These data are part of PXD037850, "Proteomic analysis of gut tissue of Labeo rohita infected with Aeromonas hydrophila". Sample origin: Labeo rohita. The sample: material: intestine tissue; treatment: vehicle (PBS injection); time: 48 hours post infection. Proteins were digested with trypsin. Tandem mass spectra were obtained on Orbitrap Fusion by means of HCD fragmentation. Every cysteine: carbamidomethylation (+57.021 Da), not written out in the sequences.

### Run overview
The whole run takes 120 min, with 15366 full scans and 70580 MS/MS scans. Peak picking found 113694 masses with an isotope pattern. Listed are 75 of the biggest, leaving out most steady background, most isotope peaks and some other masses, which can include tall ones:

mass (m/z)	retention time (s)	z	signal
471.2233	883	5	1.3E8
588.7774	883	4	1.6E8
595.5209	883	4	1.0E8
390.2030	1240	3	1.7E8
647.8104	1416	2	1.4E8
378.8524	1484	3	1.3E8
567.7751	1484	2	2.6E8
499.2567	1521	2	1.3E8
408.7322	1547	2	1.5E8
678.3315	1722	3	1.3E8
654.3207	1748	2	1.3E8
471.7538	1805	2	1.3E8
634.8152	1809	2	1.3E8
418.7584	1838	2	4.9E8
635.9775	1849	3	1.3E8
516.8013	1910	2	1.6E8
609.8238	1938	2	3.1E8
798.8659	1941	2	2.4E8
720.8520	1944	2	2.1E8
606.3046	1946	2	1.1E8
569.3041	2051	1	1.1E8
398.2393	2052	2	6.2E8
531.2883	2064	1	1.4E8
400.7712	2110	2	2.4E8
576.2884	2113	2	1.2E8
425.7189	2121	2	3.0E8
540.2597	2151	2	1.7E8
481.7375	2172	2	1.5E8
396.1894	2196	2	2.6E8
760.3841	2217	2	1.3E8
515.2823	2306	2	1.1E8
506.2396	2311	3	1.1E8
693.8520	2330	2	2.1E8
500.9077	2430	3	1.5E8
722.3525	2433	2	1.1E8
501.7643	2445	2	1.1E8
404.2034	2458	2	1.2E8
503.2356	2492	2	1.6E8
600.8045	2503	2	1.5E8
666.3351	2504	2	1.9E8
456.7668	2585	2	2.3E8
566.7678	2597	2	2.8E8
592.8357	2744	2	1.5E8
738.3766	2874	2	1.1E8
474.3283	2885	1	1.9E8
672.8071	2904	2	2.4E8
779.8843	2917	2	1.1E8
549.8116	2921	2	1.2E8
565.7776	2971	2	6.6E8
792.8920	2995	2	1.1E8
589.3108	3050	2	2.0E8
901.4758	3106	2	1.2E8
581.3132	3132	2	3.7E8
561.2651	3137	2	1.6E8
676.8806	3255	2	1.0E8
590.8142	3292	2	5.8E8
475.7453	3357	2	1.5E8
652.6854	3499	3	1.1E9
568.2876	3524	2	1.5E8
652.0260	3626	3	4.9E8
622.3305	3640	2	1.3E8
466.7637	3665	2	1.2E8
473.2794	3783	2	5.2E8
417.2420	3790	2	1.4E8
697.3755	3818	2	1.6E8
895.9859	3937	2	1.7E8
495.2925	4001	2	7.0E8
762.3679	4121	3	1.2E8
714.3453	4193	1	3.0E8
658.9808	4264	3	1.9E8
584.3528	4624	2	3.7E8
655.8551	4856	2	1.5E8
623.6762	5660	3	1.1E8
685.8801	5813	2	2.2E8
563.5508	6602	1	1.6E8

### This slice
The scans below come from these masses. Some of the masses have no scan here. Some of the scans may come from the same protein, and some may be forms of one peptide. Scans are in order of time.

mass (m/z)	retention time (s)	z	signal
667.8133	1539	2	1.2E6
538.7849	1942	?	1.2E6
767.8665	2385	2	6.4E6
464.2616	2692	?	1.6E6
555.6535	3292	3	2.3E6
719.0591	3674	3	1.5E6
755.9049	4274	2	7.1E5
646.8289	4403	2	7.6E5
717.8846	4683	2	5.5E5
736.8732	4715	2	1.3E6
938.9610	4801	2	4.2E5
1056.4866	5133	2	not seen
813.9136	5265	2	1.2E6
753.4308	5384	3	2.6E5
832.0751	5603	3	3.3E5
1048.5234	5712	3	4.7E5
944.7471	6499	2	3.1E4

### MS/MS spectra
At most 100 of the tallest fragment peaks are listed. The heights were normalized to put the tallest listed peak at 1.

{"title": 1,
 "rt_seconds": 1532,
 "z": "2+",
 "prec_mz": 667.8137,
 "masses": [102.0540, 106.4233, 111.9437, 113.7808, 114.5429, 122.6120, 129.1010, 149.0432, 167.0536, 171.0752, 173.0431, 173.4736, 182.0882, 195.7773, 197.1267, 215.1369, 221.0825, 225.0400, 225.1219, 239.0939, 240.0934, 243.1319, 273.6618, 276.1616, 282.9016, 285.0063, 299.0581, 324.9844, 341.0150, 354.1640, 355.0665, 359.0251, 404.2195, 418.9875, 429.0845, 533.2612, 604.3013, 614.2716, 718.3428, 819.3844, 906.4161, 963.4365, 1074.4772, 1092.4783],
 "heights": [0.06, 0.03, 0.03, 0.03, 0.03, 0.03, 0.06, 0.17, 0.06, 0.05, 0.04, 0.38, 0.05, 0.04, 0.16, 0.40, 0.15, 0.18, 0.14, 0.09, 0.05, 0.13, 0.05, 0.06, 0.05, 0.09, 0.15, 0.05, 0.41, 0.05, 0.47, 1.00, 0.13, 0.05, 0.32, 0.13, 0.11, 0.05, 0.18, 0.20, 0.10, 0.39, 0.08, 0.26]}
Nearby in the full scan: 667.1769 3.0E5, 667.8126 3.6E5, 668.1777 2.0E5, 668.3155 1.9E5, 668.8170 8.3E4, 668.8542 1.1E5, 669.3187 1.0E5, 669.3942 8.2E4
Leading candidate: ELEGSTNAEQTR 99%
Source protein: Desmoplakin-like protein (ROHU_028774, A0A498M4C7)
Fragment matches: y2 276.1616 | y3 404.2195 | y4 533.2612 | y5 604.3013 | y6 718.3428 | y7 819.3844 | y8 906.4161 | y9 963.4365 | y10 1092.4783 | b2 243.1319 | y10-H2O 1074.4772 | b2-H2O 225.1219 | b3-H2O 354.1640 | a1 102.0540 | a2 215.1369

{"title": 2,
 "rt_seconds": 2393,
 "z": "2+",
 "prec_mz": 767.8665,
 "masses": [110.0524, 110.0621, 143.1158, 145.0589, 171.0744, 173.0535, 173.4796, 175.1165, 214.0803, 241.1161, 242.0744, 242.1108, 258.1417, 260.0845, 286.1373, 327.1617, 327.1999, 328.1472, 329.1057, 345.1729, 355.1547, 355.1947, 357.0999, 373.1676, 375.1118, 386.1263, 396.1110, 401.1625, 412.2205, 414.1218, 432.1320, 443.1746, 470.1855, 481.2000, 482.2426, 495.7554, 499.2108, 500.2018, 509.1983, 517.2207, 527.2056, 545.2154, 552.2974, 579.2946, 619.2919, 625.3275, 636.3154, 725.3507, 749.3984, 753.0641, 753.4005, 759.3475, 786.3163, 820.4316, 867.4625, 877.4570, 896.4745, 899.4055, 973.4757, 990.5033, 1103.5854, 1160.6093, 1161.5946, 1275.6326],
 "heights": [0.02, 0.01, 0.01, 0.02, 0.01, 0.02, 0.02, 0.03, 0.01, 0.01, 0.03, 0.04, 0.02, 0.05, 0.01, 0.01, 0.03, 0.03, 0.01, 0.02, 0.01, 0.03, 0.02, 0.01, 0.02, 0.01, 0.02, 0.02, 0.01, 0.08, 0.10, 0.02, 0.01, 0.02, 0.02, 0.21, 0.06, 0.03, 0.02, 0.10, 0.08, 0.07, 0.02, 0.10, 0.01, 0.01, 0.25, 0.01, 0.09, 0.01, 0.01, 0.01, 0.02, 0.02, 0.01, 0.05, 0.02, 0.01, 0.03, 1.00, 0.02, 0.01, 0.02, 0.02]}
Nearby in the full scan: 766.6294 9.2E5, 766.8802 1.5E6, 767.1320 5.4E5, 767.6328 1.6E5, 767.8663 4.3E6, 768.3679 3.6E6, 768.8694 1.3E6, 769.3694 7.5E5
Leading candidate: unidentified

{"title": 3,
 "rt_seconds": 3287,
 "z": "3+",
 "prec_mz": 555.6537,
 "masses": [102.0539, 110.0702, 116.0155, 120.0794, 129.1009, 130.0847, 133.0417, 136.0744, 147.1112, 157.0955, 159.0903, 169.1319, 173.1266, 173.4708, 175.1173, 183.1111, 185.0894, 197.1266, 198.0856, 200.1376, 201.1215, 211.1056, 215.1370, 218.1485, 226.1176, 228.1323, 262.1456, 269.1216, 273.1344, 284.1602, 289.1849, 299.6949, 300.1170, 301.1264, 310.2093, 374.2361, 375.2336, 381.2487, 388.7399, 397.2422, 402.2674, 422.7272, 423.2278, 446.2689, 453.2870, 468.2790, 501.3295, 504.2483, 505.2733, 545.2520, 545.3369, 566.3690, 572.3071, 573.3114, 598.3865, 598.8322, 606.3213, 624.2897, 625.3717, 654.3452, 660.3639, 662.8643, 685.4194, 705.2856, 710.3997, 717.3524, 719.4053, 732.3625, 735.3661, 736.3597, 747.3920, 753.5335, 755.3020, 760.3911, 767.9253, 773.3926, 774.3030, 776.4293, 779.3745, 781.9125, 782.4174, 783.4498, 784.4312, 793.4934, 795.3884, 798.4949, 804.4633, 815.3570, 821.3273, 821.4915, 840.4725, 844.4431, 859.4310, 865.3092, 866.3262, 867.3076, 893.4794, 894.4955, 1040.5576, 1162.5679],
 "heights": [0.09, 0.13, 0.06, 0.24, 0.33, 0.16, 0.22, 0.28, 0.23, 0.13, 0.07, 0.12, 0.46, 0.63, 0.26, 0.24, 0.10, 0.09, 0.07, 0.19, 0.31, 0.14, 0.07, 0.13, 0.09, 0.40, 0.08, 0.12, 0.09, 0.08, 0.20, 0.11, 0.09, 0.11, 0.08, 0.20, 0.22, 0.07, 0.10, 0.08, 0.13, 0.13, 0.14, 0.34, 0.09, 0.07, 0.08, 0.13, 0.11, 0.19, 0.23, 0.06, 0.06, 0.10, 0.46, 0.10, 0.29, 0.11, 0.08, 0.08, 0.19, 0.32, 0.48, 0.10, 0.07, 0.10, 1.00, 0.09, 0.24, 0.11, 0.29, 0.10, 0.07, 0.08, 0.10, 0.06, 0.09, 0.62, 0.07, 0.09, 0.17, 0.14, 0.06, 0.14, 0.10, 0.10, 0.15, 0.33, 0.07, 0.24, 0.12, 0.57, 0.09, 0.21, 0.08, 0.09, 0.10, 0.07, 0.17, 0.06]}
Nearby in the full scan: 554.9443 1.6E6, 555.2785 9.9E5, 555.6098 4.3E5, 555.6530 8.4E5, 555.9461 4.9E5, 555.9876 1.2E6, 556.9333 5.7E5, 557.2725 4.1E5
Leading candidate: LNLQRPVPSDVAISR 99%
Source protein: Glycoprotein hormones alpha chain (ROHU_006171, A0A498MS17)
Fragment matches: y1 175.1173 | y2 262.1456 | y3 375.2336 | y4 446.2689 | y5 545.3369 | y6 660.3639 | y7 747.3920 | y8 844.4431 | y8²⁺ 422.7272 | y10 1040.5576 | y11²⁺ 598.8322 | y12²⁺ 662.8643 | y13²⁺ 719.4053 | y14²⁺ 776.4293 | b2 228.1323 | b5 625.3717 | b7 821.4915 | y12-NH3²⁺ 654.3452 | y13-H2O²⁺ 710.3997 | b2-NH3 211.1056 | b7-NH3 804.4633 | a2 200.1376 | a7 793.4934 | int(VPS) 284.1602 | int(PSD) 300.1170 | y8²⁺+i 423.2278
Looks chimeric with: KPMGMCCISPVLAAK, charge 3, m/z 554.94; its peaks: y1 147.1112 | y2 218.1485 | y3 289.1849 | y4 402.2674 | b5 545.2520 | y6 598.3865 | y7 685.4194 | b6 705.2856 | b7 865.3092

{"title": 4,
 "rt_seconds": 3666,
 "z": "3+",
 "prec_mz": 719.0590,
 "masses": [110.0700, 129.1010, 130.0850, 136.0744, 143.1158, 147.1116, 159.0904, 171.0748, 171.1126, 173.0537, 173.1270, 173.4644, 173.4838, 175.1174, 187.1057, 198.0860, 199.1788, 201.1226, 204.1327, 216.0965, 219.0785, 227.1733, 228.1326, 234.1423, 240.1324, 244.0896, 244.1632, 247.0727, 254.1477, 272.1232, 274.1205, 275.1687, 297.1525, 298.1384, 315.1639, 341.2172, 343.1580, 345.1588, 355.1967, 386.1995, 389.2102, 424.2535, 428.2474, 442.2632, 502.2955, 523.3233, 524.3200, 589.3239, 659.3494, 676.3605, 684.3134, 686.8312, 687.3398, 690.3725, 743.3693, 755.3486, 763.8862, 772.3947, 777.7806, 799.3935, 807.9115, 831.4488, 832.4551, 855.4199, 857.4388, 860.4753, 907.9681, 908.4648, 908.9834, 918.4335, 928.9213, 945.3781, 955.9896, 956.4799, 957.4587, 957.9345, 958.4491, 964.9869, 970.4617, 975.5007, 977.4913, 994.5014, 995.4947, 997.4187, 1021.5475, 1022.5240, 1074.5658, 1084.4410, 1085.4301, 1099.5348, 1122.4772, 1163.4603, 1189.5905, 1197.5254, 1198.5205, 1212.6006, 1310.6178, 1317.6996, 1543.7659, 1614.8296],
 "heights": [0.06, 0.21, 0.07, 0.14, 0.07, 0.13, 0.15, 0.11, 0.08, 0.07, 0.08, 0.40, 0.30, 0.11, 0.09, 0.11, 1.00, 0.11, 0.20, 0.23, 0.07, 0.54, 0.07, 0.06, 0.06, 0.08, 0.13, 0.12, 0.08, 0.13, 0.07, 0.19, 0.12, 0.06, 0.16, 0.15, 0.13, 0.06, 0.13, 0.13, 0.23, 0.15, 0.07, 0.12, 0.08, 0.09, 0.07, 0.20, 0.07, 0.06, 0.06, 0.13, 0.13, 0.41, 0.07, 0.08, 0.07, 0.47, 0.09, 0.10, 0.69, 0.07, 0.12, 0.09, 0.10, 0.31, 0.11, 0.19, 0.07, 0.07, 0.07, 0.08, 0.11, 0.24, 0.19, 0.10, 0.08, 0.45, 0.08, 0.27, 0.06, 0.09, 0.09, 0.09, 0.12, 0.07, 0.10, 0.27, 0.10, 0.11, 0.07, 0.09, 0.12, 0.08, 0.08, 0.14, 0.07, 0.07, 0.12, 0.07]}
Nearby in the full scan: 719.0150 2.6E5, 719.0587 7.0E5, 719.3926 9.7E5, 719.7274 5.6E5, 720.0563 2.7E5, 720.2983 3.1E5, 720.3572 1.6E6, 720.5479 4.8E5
Leading candidate: IINTVAPEKDVDGLTSINAGK 99%
Source protein: Glycoprotein hormones alpha chain (ROHU_006171, A0A498MS17)
Fragment matches: y1 147.1116 | y2 204.1327 | y3 275.1687 | y4 389.2102 | y5 502.2955 | y6 589.3239 | y7 690.3725 | y9 860.4753 | y10 975.5007 | y11 1074.5658 | y12 1189.5905 | y13 1317.6996 | y13²⁺ 659.3494 | y15 1543.7659 | y15²⁺ 772.3947 | y16 1614.8296 | y16²⁺ 807.9115 | y17²⁺ 857.4388 | y18²⁺ 907.9681 | y19²⁺ 964.9869 | b2 227.1733 | b3 341.2172 | b4 442.2632 | y1-H2O 129.1010 | y1-NH3 130.0850 | y2-NH3 187.1057 | y15-NH3²⁺ 763.8862 | y16-NH3²⁺ 799.3935 | y19-H2O²⁺ 955.9896 | y19-NH3²⁺ 956.4799 | b4-H2O 424.2535 | b5-H2O 523.3233 | a2 199.1788 | int(VA-CO) 143.1158 | int(VA) 171.1126 | int(DG) 173.0537 | int(TV-CO) 173.1270 | int(NT-H2O) 198.0860 | int(TV) 201.1226 | int(NT) 216.0965 | int(IN) 228.1326 | int(VDG) 272.1232 | int(NTV-H2O) 297.1525 | int(APE) 298.1384 | int(NTV) 315.1639 | int(PEK) 355.1967 | int(NTVA) 386.1995 | int(INTV) 428.2474 | int(PEKDVD) 684.3134 | y18²⁺+i 908.4648

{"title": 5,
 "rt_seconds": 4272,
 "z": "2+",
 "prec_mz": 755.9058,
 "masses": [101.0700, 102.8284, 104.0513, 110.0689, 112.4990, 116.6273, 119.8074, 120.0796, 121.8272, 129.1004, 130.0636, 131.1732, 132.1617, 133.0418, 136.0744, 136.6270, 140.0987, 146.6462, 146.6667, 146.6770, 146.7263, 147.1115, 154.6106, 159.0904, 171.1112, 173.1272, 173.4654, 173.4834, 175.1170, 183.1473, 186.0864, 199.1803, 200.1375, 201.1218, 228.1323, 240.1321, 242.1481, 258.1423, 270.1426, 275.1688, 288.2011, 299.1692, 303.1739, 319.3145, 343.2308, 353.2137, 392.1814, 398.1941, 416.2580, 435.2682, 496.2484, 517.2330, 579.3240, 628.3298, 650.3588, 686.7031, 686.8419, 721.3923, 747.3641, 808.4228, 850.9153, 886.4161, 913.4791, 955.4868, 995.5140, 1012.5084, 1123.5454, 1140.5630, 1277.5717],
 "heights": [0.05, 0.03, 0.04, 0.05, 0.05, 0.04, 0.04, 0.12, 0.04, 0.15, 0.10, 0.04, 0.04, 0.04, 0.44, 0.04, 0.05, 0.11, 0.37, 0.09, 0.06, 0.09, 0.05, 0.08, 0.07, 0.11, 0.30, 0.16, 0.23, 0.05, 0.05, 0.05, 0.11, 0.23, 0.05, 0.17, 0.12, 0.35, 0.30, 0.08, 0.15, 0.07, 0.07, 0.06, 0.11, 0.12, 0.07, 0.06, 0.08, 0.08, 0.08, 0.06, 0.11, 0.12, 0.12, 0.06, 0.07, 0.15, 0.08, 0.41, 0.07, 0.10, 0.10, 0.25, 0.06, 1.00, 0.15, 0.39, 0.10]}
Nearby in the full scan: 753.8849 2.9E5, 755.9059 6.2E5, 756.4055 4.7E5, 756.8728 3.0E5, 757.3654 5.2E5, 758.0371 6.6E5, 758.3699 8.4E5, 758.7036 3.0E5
Leading candidate: LGSLQGFSAAYIQR 99%
Source protein: Desmoplakin-like protein (ROHU_028774, A0A498M4C7)
Fragment matches: y1 175.1170 | y2 303.1739 | y3 416.2580 | y4 579.3240 | y5 650.3588 | y6 721.3923 | y7 808.4228 | y8 955.4868 | y9 1012.5084 | y10 1140.5630 | b2 171.1112 | b3 258.1423 | y10-NH3 1123.5454 | b3-H2O 240.1321 | b4-H2O 353.2137 | int(SL-CO) 173.1272 | int(QG) 186.0864 | int(SL) 201.1218 | int(LQ) 242.1481 | int(LQG) 299.1692 | imm(Q) 101.0700 | imm(F) 120.0796 | imm(Y) 136.0744

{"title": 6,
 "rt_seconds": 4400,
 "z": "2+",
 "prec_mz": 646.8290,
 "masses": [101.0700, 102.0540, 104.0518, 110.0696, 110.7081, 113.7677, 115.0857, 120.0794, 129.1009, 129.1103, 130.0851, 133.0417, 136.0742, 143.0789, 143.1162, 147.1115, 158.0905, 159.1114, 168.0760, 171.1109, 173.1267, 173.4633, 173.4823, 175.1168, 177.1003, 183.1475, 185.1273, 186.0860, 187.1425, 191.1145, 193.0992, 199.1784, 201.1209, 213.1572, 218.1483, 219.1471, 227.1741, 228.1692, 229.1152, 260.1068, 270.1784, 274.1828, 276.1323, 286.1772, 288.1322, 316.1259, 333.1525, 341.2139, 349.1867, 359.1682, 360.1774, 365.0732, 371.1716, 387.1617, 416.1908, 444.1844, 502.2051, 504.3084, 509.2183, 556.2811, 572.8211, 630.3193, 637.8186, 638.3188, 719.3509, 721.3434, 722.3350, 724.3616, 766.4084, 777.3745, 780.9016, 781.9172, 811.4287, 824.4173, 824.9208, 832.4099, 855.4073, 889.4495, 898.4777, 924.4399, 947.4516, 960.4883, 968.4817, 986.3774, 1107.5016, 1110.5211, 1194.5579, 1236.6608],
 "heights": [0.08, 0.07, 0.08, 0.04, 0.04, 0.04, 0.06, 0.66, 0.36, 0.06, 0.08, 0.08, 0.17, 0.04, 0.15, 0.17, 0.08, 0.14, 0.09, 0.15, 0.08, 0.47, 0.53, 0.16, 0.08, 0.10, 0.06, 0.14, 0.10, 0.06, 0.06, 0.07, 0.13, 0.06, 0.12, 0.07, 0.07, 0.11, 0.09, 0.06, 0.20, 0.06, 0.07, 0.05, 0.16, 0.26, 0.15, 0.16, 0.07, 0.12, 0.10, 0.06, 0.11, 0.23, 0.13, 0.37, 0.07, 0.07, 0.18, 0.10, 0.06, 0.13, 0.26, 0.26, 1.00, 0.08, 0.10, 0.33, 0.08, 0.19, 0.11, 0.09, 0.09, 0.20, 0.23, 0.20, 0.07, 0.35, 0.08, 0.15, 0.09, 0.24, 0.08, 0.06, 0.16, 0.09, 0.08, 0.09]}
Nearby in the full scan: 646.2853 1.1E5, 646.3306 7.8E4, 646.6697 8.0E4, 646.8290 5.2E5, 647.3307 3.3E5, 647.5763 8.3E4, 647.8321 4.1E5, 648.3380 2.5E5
Leading candidate: QGFAGLPICMAK 99%
Source protein: Glycoprotein hormones alpha chain (ROHU_006171, A0A498MS17)
Fragment matches: y1 147.1115 | y2 218.1483 | y3 349.1867 | y4 509.2183 | y6 719.3509 | y6²⁺ 360.1774 | y8 889.4495 | y9 960.4883 | b2 186.0860 | b3 333.1525 | y1-H2O 129.1009 | y1-NH3 130.0851 | y2-NH3 201.1209 | b2-H2O 168.0760 | b3-NH3 316.1259 | b4-NH3 387.1617 | b5-NH3 444.1844 | b6-H2O 556.2811 | b8-H2O 766.4084 | a1 101.0700 | a2 158.0905 | precursor-H2O²⁺ 637.8186 | precursor-NH3²⁺ 638.3188 | int(GL-CO) 143.1162 | int(GL) 171.1109 | int(GFA) 276.1323 | int(PIC) 371.1716 | imm(M) 104.0518 | imm(F) 120.0794 | imm(C(cam)) 133.0417

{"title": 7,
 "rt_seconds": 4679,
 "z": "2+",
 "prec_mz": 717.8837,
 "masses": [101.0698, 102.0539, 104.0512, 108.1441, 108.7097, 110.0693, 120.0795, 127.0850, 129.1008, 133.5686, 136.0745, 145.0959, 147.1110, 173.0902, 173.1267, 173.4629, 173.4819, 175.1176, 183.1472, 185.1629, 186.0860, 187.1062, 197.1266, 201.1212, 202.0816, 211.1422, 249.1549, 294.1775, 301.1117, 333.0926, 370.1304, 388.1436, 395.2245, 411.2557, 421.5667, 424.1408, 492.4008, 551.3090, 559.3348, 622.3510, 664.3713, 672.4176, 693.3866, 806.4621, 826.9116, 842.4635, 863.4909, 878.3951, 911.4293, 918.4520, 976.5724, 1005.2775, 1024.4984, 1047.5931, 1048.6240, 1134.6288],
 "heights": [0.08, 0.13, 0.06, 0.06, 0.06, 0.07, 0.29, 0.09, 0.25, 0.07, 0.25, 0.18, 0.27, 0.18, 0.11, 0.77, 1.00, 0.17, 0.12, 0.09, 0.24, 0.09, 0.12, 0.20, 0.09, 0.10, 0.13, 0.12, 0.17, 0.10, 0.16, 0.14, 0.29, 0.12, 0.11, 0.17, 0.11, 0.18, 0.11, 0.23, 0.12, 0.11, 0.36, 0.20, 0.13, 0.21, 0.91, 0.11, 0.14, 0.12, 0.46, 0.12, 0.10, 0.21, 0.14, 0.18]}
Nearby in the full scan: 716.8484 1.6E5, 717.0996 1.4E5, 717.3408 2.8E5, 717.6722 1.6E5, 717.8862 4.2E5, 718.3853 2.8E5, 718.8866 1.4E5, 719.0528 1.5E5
Leading candidate: ANDSALGLAAGVFTK 99%
Source protein: 4-trimethylaminobutyraldehyde dehydrogenase B (H4Q32_003705, A0ABQ8MWQ6)
Fragment matches: y1 147.1110 | y3 395.2245 | y5 551.3090 | y6 622.3510 | y7 693.3866 | y8 806.4621 | y9 863.4909 | y10 976.5724 | y12 1134.6288 | b2 186.0860 | b3 301.1117 | b4 388.1436 | y1-H2O 129.1008 | b4-H2O 370.1304 | imm(F) 120.0795

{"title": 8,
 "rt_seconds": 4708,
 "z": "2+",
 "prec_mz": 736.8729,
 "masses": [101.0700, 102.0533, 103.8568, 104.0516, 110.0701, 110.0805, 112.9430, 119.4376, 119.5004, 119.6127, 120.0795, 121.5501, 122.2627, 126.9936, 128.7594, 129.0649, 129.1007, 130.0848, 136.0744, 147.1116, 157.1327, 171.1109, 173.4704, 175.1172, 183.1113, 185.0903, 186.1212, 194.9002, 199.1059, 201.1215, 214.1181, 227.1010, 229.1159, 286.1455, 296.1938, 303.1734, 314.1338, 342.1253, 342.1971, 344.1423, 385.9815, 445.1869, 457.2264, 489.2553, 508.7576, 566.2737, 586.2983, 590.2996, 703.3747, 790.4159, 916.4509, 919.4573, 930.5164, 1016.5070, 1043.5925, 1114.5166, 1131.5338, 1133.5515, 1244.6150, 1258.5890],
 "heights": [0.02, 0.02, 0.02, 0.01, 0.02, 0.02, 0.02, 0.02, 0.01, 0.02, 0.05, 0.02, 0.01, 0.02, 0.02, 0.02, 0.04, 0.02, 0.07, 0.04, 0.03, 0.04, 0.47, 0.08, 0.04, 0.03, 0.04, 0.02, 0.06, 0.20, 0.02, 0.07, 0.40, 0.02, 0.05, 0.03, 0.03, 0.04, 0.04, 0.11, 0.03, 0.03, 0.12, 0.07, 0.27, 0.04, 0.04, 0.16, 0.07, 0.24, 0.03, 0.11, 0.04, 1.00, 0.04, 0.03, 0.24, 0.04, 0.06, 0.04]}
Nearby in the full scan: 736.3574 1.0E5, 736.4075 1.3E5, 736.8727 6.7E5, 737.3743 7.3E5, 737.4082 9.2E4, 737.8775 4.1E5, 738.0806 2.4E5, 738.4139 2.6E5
Leading candidate: LDIDPESITWQR 99%
Source protein: Glycoprotein hormones alpha chain (ROHU_006171, A0A498MS17)
Fragment matches: y1 175.1172 | y2 303.1734 | y3 489.2553 | y4 590.2996 | y5 703.3747 | y6 790.4159 | y7 919.4573 | y8 1016.5070 | y8²⁺ 508.7576 | y9 1131.5338 | y9²⁺ 566.2737 | y10 1244.6150 | b2 229.1159 | b3 342.1971 | b4 457.2264 | y2-NH3 286.1455 | y9-NH3 1114.5166 | a2 201.1215 | int(PE-CO) 199.1059 | int(PE) 227.1010 | int(PES) 314.1338 | int(DPE) 342.1253 | int(DID) 344.1423 | imm(Q) 101.0700 | imm(E) 102.0533

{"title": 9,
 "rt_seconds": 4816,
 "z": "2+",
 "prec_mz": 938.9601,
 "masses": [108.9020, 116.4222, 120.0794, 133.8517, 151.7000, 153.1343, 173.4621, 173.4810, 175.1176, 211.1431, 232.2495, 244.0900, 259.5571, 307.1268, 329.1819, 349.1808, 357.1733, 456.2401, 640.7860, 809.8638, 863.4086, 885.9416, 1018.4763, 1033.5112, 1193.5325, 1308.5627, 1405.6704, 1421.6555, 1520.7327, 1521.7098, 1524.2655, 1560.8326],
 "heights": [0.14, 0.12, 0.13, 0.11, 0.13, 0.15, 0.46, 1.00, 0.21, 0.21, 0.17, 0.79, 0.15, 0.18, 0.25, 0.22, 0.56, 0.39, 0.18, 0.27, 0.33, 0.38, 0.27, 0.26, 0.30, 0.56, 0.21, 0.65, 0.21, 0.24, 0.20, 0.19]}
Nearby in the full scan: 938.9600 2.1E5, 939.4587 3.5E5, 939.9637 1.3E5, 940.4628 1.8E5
Leading candidate: DGAIVIDCGINTIADSSR 90%
Source protein: Glycoprotein hormones alpha chain (ROHU_006171, A0A498MS17)
Fragment matches: y1 175.1176 | y3 349.1808 | y8 863.4086 | y10 1033.5112 | y11 1193.5325 | y12 1308.5627 | y13 1421.6555 | y14 1520.7327 | b3 244.0900 | b4 357.1733 | b5 456.2401

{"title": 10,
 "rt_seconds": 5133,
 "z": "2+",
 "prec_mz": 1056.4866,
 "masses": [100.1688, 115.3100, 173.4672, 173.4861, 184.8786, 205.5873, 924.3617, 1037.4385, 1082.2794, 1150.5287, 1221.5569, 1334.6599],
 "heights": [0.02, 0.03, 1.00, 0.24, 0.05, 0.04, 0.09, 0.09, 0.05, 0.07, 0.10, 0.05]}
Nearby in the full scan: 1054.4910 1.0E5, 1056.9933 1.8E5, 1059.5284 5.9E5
Leading candidate: EYIEENLALLEAGCSNMR 90%
Source protein: Glycoprotein hormones alpha chain (ROHU_006171, A0A498MS17)
Fragment matches: y8 924.3617 | y9 1037.4385 | y10 1150.5287 | y11 1221.5569 | y12 1334.6599

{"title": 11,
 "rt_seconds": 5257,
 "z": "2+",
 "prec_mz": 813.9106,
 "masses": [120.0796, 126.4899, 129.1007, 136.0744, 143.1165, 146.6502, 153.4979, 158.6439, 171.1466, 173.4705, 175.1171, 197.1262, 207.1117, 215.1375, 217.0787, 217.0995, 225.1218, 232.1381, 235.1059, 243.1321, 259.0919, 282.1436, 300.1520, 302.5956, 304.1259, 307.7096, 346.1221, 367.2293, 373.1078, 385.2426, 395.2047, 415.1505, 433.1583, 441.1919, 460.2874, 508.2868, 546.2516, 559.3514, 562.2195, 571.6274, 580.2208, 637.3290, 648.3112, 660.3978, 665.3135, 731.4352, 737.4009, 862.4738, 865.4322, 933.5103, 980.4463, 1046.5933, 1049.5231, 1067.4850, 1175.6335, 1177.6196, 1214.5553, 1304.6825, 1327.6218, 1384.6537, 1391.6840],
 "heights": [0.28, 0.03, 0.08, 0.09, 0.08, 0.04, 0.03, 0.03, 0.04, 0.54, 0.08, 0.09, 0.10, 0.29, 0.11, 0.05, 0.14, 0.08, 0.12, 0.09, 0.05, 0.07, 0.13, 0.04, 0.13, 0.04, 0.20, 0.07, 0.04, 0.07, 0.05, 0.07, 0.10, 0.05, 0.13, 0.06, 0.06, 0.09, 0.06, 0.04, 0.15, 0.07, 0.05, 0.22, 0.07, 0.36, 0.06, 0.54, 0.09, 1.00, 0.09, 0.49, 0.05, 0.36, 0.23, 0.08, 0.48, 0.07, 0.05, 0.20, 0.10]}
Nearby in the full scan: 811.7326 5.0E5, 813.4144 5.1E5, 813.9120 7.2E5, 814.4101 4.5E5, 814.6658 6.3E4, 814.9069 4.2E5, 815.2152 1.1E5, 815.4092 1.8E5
Leading candidate: EIGLFSDEVELYGR 90%
Source protein: Glycoprotein hormones alpha chain (ROHU_006171, A0A498MS17)
Fragment matches: y1 175.1171 | y2 232.1381 | y3 395.2047 | y4 508.2868 | y5 637.3290 | y7 865.4322 | y8 980.4463 | y9 1067.4850 | y10 1214.5553 | y11 1327.6218 | y12 1384.6537 | b2 243.1321 | b3 300.1520 | b2-H2O 225.1218 | b3-H2O 282.1436 | a2 215.1375 | imm(F) 120.0796 | imm(Y) 136.0744
Looks chimeric with: FSSEEIAMATVTALR, charge 2, m/z 813.41; its peaks: b2 235.1059 | y5 559.3514 | b5 580.2208 | y6 660.3978 | y7 731.4352 | y8 862.4738 | y9 933.5103 | y10 1046.5933 | y11 1175.6335 | y12 1304.6825

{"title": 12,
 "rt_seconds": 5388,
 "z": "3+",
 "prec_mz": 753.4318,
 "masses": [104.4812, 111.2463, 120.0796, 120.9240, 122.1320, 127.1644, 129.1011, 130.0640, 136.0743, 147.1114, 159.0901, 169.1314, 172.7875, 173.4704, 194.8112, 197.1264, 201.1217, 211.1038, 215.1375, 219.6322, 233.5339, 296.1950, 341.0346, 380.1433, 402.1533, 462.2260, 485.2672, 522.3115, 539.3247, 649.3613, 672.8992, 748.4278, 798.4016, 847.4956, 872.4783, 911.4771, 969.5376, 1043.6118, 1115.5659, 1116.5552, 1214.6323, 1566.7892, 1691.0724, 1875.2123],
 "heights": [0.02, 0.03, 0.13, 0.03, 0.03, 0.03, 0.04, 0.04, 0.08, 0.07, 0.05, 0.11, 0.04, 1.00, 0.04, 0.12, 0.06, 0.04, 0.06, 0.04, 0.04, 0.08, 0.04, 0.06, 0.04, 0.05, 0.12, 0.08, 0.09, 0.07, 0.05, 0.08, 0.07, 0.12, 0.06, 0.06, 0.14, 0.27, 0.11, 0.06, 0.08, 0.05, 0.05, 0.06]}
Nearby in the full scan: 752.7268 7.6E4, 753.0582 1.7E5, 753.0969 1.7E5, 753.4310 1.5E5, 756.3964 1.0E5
Leading candidate: KQVENAQLFGVPVVVAVNAFK via the M+1 peak 90%
Source protein: Glycoprotein hormones alpha chain (ROHU_006171, A0A498MS17)
Fragment matches: y1 147.1114 | y6 649.3613 | y7 748.4278 | y8 847.4956 | y10 1043.6118 | y10²⁺ 522.3115 | b4 485.2672 | b7 798.4016 | b8 911.4771 | b10 1115.5659 | b11 1214.6323 | y1-H2O 129.1011 | y4-NH3 462.2260 | b2-H2O²⁺ 120.0796 | int(VPV) 296.1950

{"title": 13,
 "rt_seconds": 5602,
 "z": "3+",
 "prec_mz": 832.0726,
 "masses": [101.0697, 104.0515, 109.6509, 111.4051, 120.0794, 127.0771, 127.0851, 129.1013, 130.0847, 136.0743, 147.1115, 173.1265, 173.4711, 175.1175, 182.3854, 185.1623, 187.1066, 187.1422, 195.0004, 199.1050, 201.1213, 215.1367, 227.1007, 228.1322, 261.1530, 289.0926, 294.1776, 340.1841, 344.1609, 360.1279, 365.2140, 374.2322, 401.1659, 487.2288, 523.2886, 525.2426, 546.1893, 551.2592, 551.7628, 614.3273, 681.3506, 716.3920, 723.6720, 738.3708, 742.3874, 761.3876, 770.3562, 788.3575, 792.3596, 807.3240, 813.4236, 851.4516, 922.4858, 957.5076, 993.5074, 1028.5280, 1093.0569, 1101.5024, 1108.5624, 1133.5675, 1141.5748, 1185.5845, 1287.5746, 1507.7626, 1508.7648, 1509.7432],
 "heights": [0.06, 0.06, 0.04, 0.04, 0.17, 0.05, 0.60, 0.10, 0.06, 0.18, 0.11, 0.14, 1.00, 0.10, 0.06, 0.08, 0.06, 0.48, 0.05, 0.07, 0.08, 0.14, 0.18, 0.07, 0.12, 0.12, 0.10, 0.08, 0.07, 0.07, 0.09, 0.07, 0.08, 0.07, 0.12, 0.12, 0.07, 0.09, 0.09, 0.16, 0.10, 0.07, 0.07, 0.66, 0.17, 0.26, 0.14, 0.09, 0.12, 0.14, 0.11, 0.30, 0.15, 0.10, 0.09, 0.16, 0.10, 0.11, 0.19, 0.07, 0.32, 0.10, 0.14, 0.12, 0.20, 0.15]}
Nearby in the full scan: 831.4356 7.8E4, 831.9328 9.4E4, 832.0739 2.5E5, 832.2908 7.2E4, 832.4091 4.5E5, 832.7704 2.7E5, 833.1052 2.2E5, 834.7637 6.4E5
Leading candidate: VLCQLQACGAADVDAAIGSASAAFK 99%
Source protein: 4-trimethylaminobutyraldehyde dehydrogenase B (H4Q32_003705, A0ABQ8MWQ6)
Fragment matches: y1 147.1115 | y2 294.1776 | y3 365.2140 | y5 523.2886 | y7 681.3506 | y8 738.3708 | y9 851.4516 | y10 922.4858 | y12 1108.5624 | y17²⁺ 761.3876 | b5 614.3273 | b6 742.3874 | b7 813.4236 | b10 1101.5024 | b12 1287.5746 | y1-H2O 129.1013 | y1-NH3 130.0847 | a2 185.1623 | int(ACG) 289.0926 | int(QAC) 360.1279 | int(ADVD) 401.1659 | imm(Q) 101.0697 | imm(F) 120.0794

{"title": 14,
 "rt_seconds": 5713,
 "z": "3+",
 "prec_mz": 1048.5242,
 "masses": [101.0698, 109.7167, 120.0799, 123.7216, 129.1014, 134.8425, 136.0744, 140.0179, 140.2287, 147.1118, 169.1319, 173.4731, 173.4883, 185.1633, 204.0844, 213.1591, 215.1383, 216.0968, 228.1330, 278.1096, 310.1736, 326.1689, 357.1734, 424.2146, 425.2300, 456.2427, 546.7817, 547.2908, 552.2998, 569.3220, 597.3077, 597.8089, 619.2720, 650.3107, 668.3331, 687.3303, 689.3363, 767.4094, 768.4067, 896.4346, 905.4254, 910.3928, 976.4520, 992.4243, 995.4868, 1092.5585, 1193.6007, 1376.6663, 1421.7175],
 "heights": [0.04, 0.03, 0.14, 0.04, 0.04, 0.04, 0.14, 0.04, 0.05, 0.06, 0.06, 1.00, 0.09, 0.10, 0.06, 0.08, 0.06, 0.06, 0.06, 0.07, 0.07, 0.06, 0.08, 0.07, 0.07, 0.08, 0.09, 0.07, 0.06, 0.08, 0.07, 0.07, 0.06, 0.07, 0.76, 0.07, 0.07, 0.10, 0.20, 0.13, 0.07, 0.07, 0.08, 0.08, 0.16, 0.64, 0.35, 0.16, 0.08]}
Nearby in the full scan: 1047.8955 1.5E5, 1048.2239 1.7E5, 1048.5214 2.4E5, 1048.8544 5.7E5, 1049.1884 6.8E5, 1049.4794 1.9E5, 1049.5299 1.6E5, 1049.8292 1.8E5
Leading candidate: VIENLQAGSCFINNYNITPVEVPFGGYK 90%
Source protein: 4-trimethylaminobutyraldehyde dehydrogenase B (H4Q32_003705, A0ABQ8MWQ6)
Fragment matches: y1 147.1118 | y2 310.1736 | y4 424.2146 | y6 668.3331 | y7 767.4094 | y8 896.4346 | y10 1092.5585 | y10²⁺ 546.7817 | y11 1193.6007 | y11²⁺ 597.3077 | b2 213.1591 | b4 456.2427 | b5 569.3220 | b7 768.4067 | y1-H2O 129.1014 | b5-NH3 552.2998 | a2 185.1633 | int(IT) 215.1383 | int(AGS) 216.0968 | int(NL) 228.1330 | int(NY) 278.1096 | int(PVE) 326.1689 | int(IEN) 357.1734 | imm(Q) 101.0698 | imm(F) 120.0799 | imm(Y) 136.0744 | y11²⁺+i 597.8089

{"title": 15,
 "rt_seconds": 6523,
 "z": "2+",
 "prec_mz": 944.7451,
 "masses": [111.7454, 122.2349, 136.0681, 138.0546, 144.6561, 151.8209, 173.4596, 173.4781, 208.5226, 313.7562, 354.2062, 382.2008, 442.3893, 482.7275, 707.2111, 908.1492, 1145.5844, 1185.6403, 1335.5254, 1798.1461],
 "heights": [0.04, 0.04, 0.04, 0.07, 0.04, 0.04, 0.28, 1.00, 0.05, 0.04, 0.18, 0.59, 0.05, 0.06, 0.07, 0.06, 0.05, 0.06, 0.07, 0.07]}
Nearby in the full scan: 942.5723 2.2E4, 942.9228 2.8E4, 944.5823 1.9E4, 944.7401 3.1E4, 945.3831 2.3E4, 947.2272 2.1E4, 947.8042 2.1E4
Leading candidate: no peptide assigned

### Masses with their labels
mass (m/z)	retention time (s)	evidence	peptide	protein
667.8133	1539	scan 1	ELEGSTNAEQTR	Desmoplakin-like protein (A0A498M4C7)
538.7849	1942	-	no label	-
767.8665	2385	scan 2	no label	-
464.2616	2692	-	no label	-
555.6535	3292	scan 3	LNLQRPVPSDVAISR	Glycoprotein hormones alpha chain (A0A498MS17)
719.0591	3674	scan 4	IINTVAPEKDVDGLTSINAGK	Glycoprotein hormones alpha chain (A0A498MS17)
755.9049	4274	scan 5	LGSLQGFSAAYIQR	Desmoplakin-like protein (A0A498M4C7)
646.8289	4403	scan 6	QGFAGLPICMAK	Glycoprotein hormones alpha chain (A0A498MS17)
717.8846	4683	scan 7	ANDSALGLAAGVFTK	4-trimethylaminobutyraldehyde dehydrogenase B (A0ABQ8MWQ6)
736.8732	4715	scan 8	LDIDPESITWQR	Glycoprotein hormones alpha chain (A0A498MS17)
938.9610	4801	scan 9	DGAIVIDCGINTIADSSR	Glycoprotein hormones alpha chain (A0A498MS17)
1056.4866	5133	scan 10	EYIEENLALLEAGCSNMR	Glycoprotein hormones alpha chain (A0A498MS17)
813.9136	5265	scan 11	EIGLFSDEVELYGR	Glycoprotein hormones alpha chain (A0A498MS17)
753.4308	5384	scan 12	KQVENAQLFGVPVVVAVNAFK via the M+1 peak	Glycoprotein hormones alpha chain (A0A498MS17)
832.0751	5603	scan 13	VLCQLQACGAADVDAAIGSASAAFK	4-trimethylaminobutyraldehyde dehydrogenase B (A0ABQ8MWQ6)
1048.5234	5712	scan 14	VIENLQAGSCFINNYNITPVEVPFGGYK	4-trimethylaminobutyraldehyde dehydrogenase B (A0ABQ8MWQ6)
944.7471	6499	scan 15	no label	-

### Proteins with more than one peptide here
- Scans 1 and 5: 2 peptides of Desmoplakin-like protein (ROHU_028774, A0A498M4C7). These scans cover residues 161-172 and 185-198 of its 225 residues.
- Scans 3, 4, 6, 8, 9, 10, 11 and 12: 8 peptides of Glycoprotein hormones alpha chain (ROHU_006171, A0A498MS17). These scans cover residues 342-362, 457-474, 538-552, 565-578, 724-735, 878-916 and 1011-1022 of its 1554 residues.
- Scans 7, 13 and 14: 3 peptides of 4-trimethylaminobutyraldehyde dehydrogenase B (H4Q32_003705, A0ABQ8MWQ6). These scans cover residues 63-87, 436-450 and 458-485 of its 518 residues.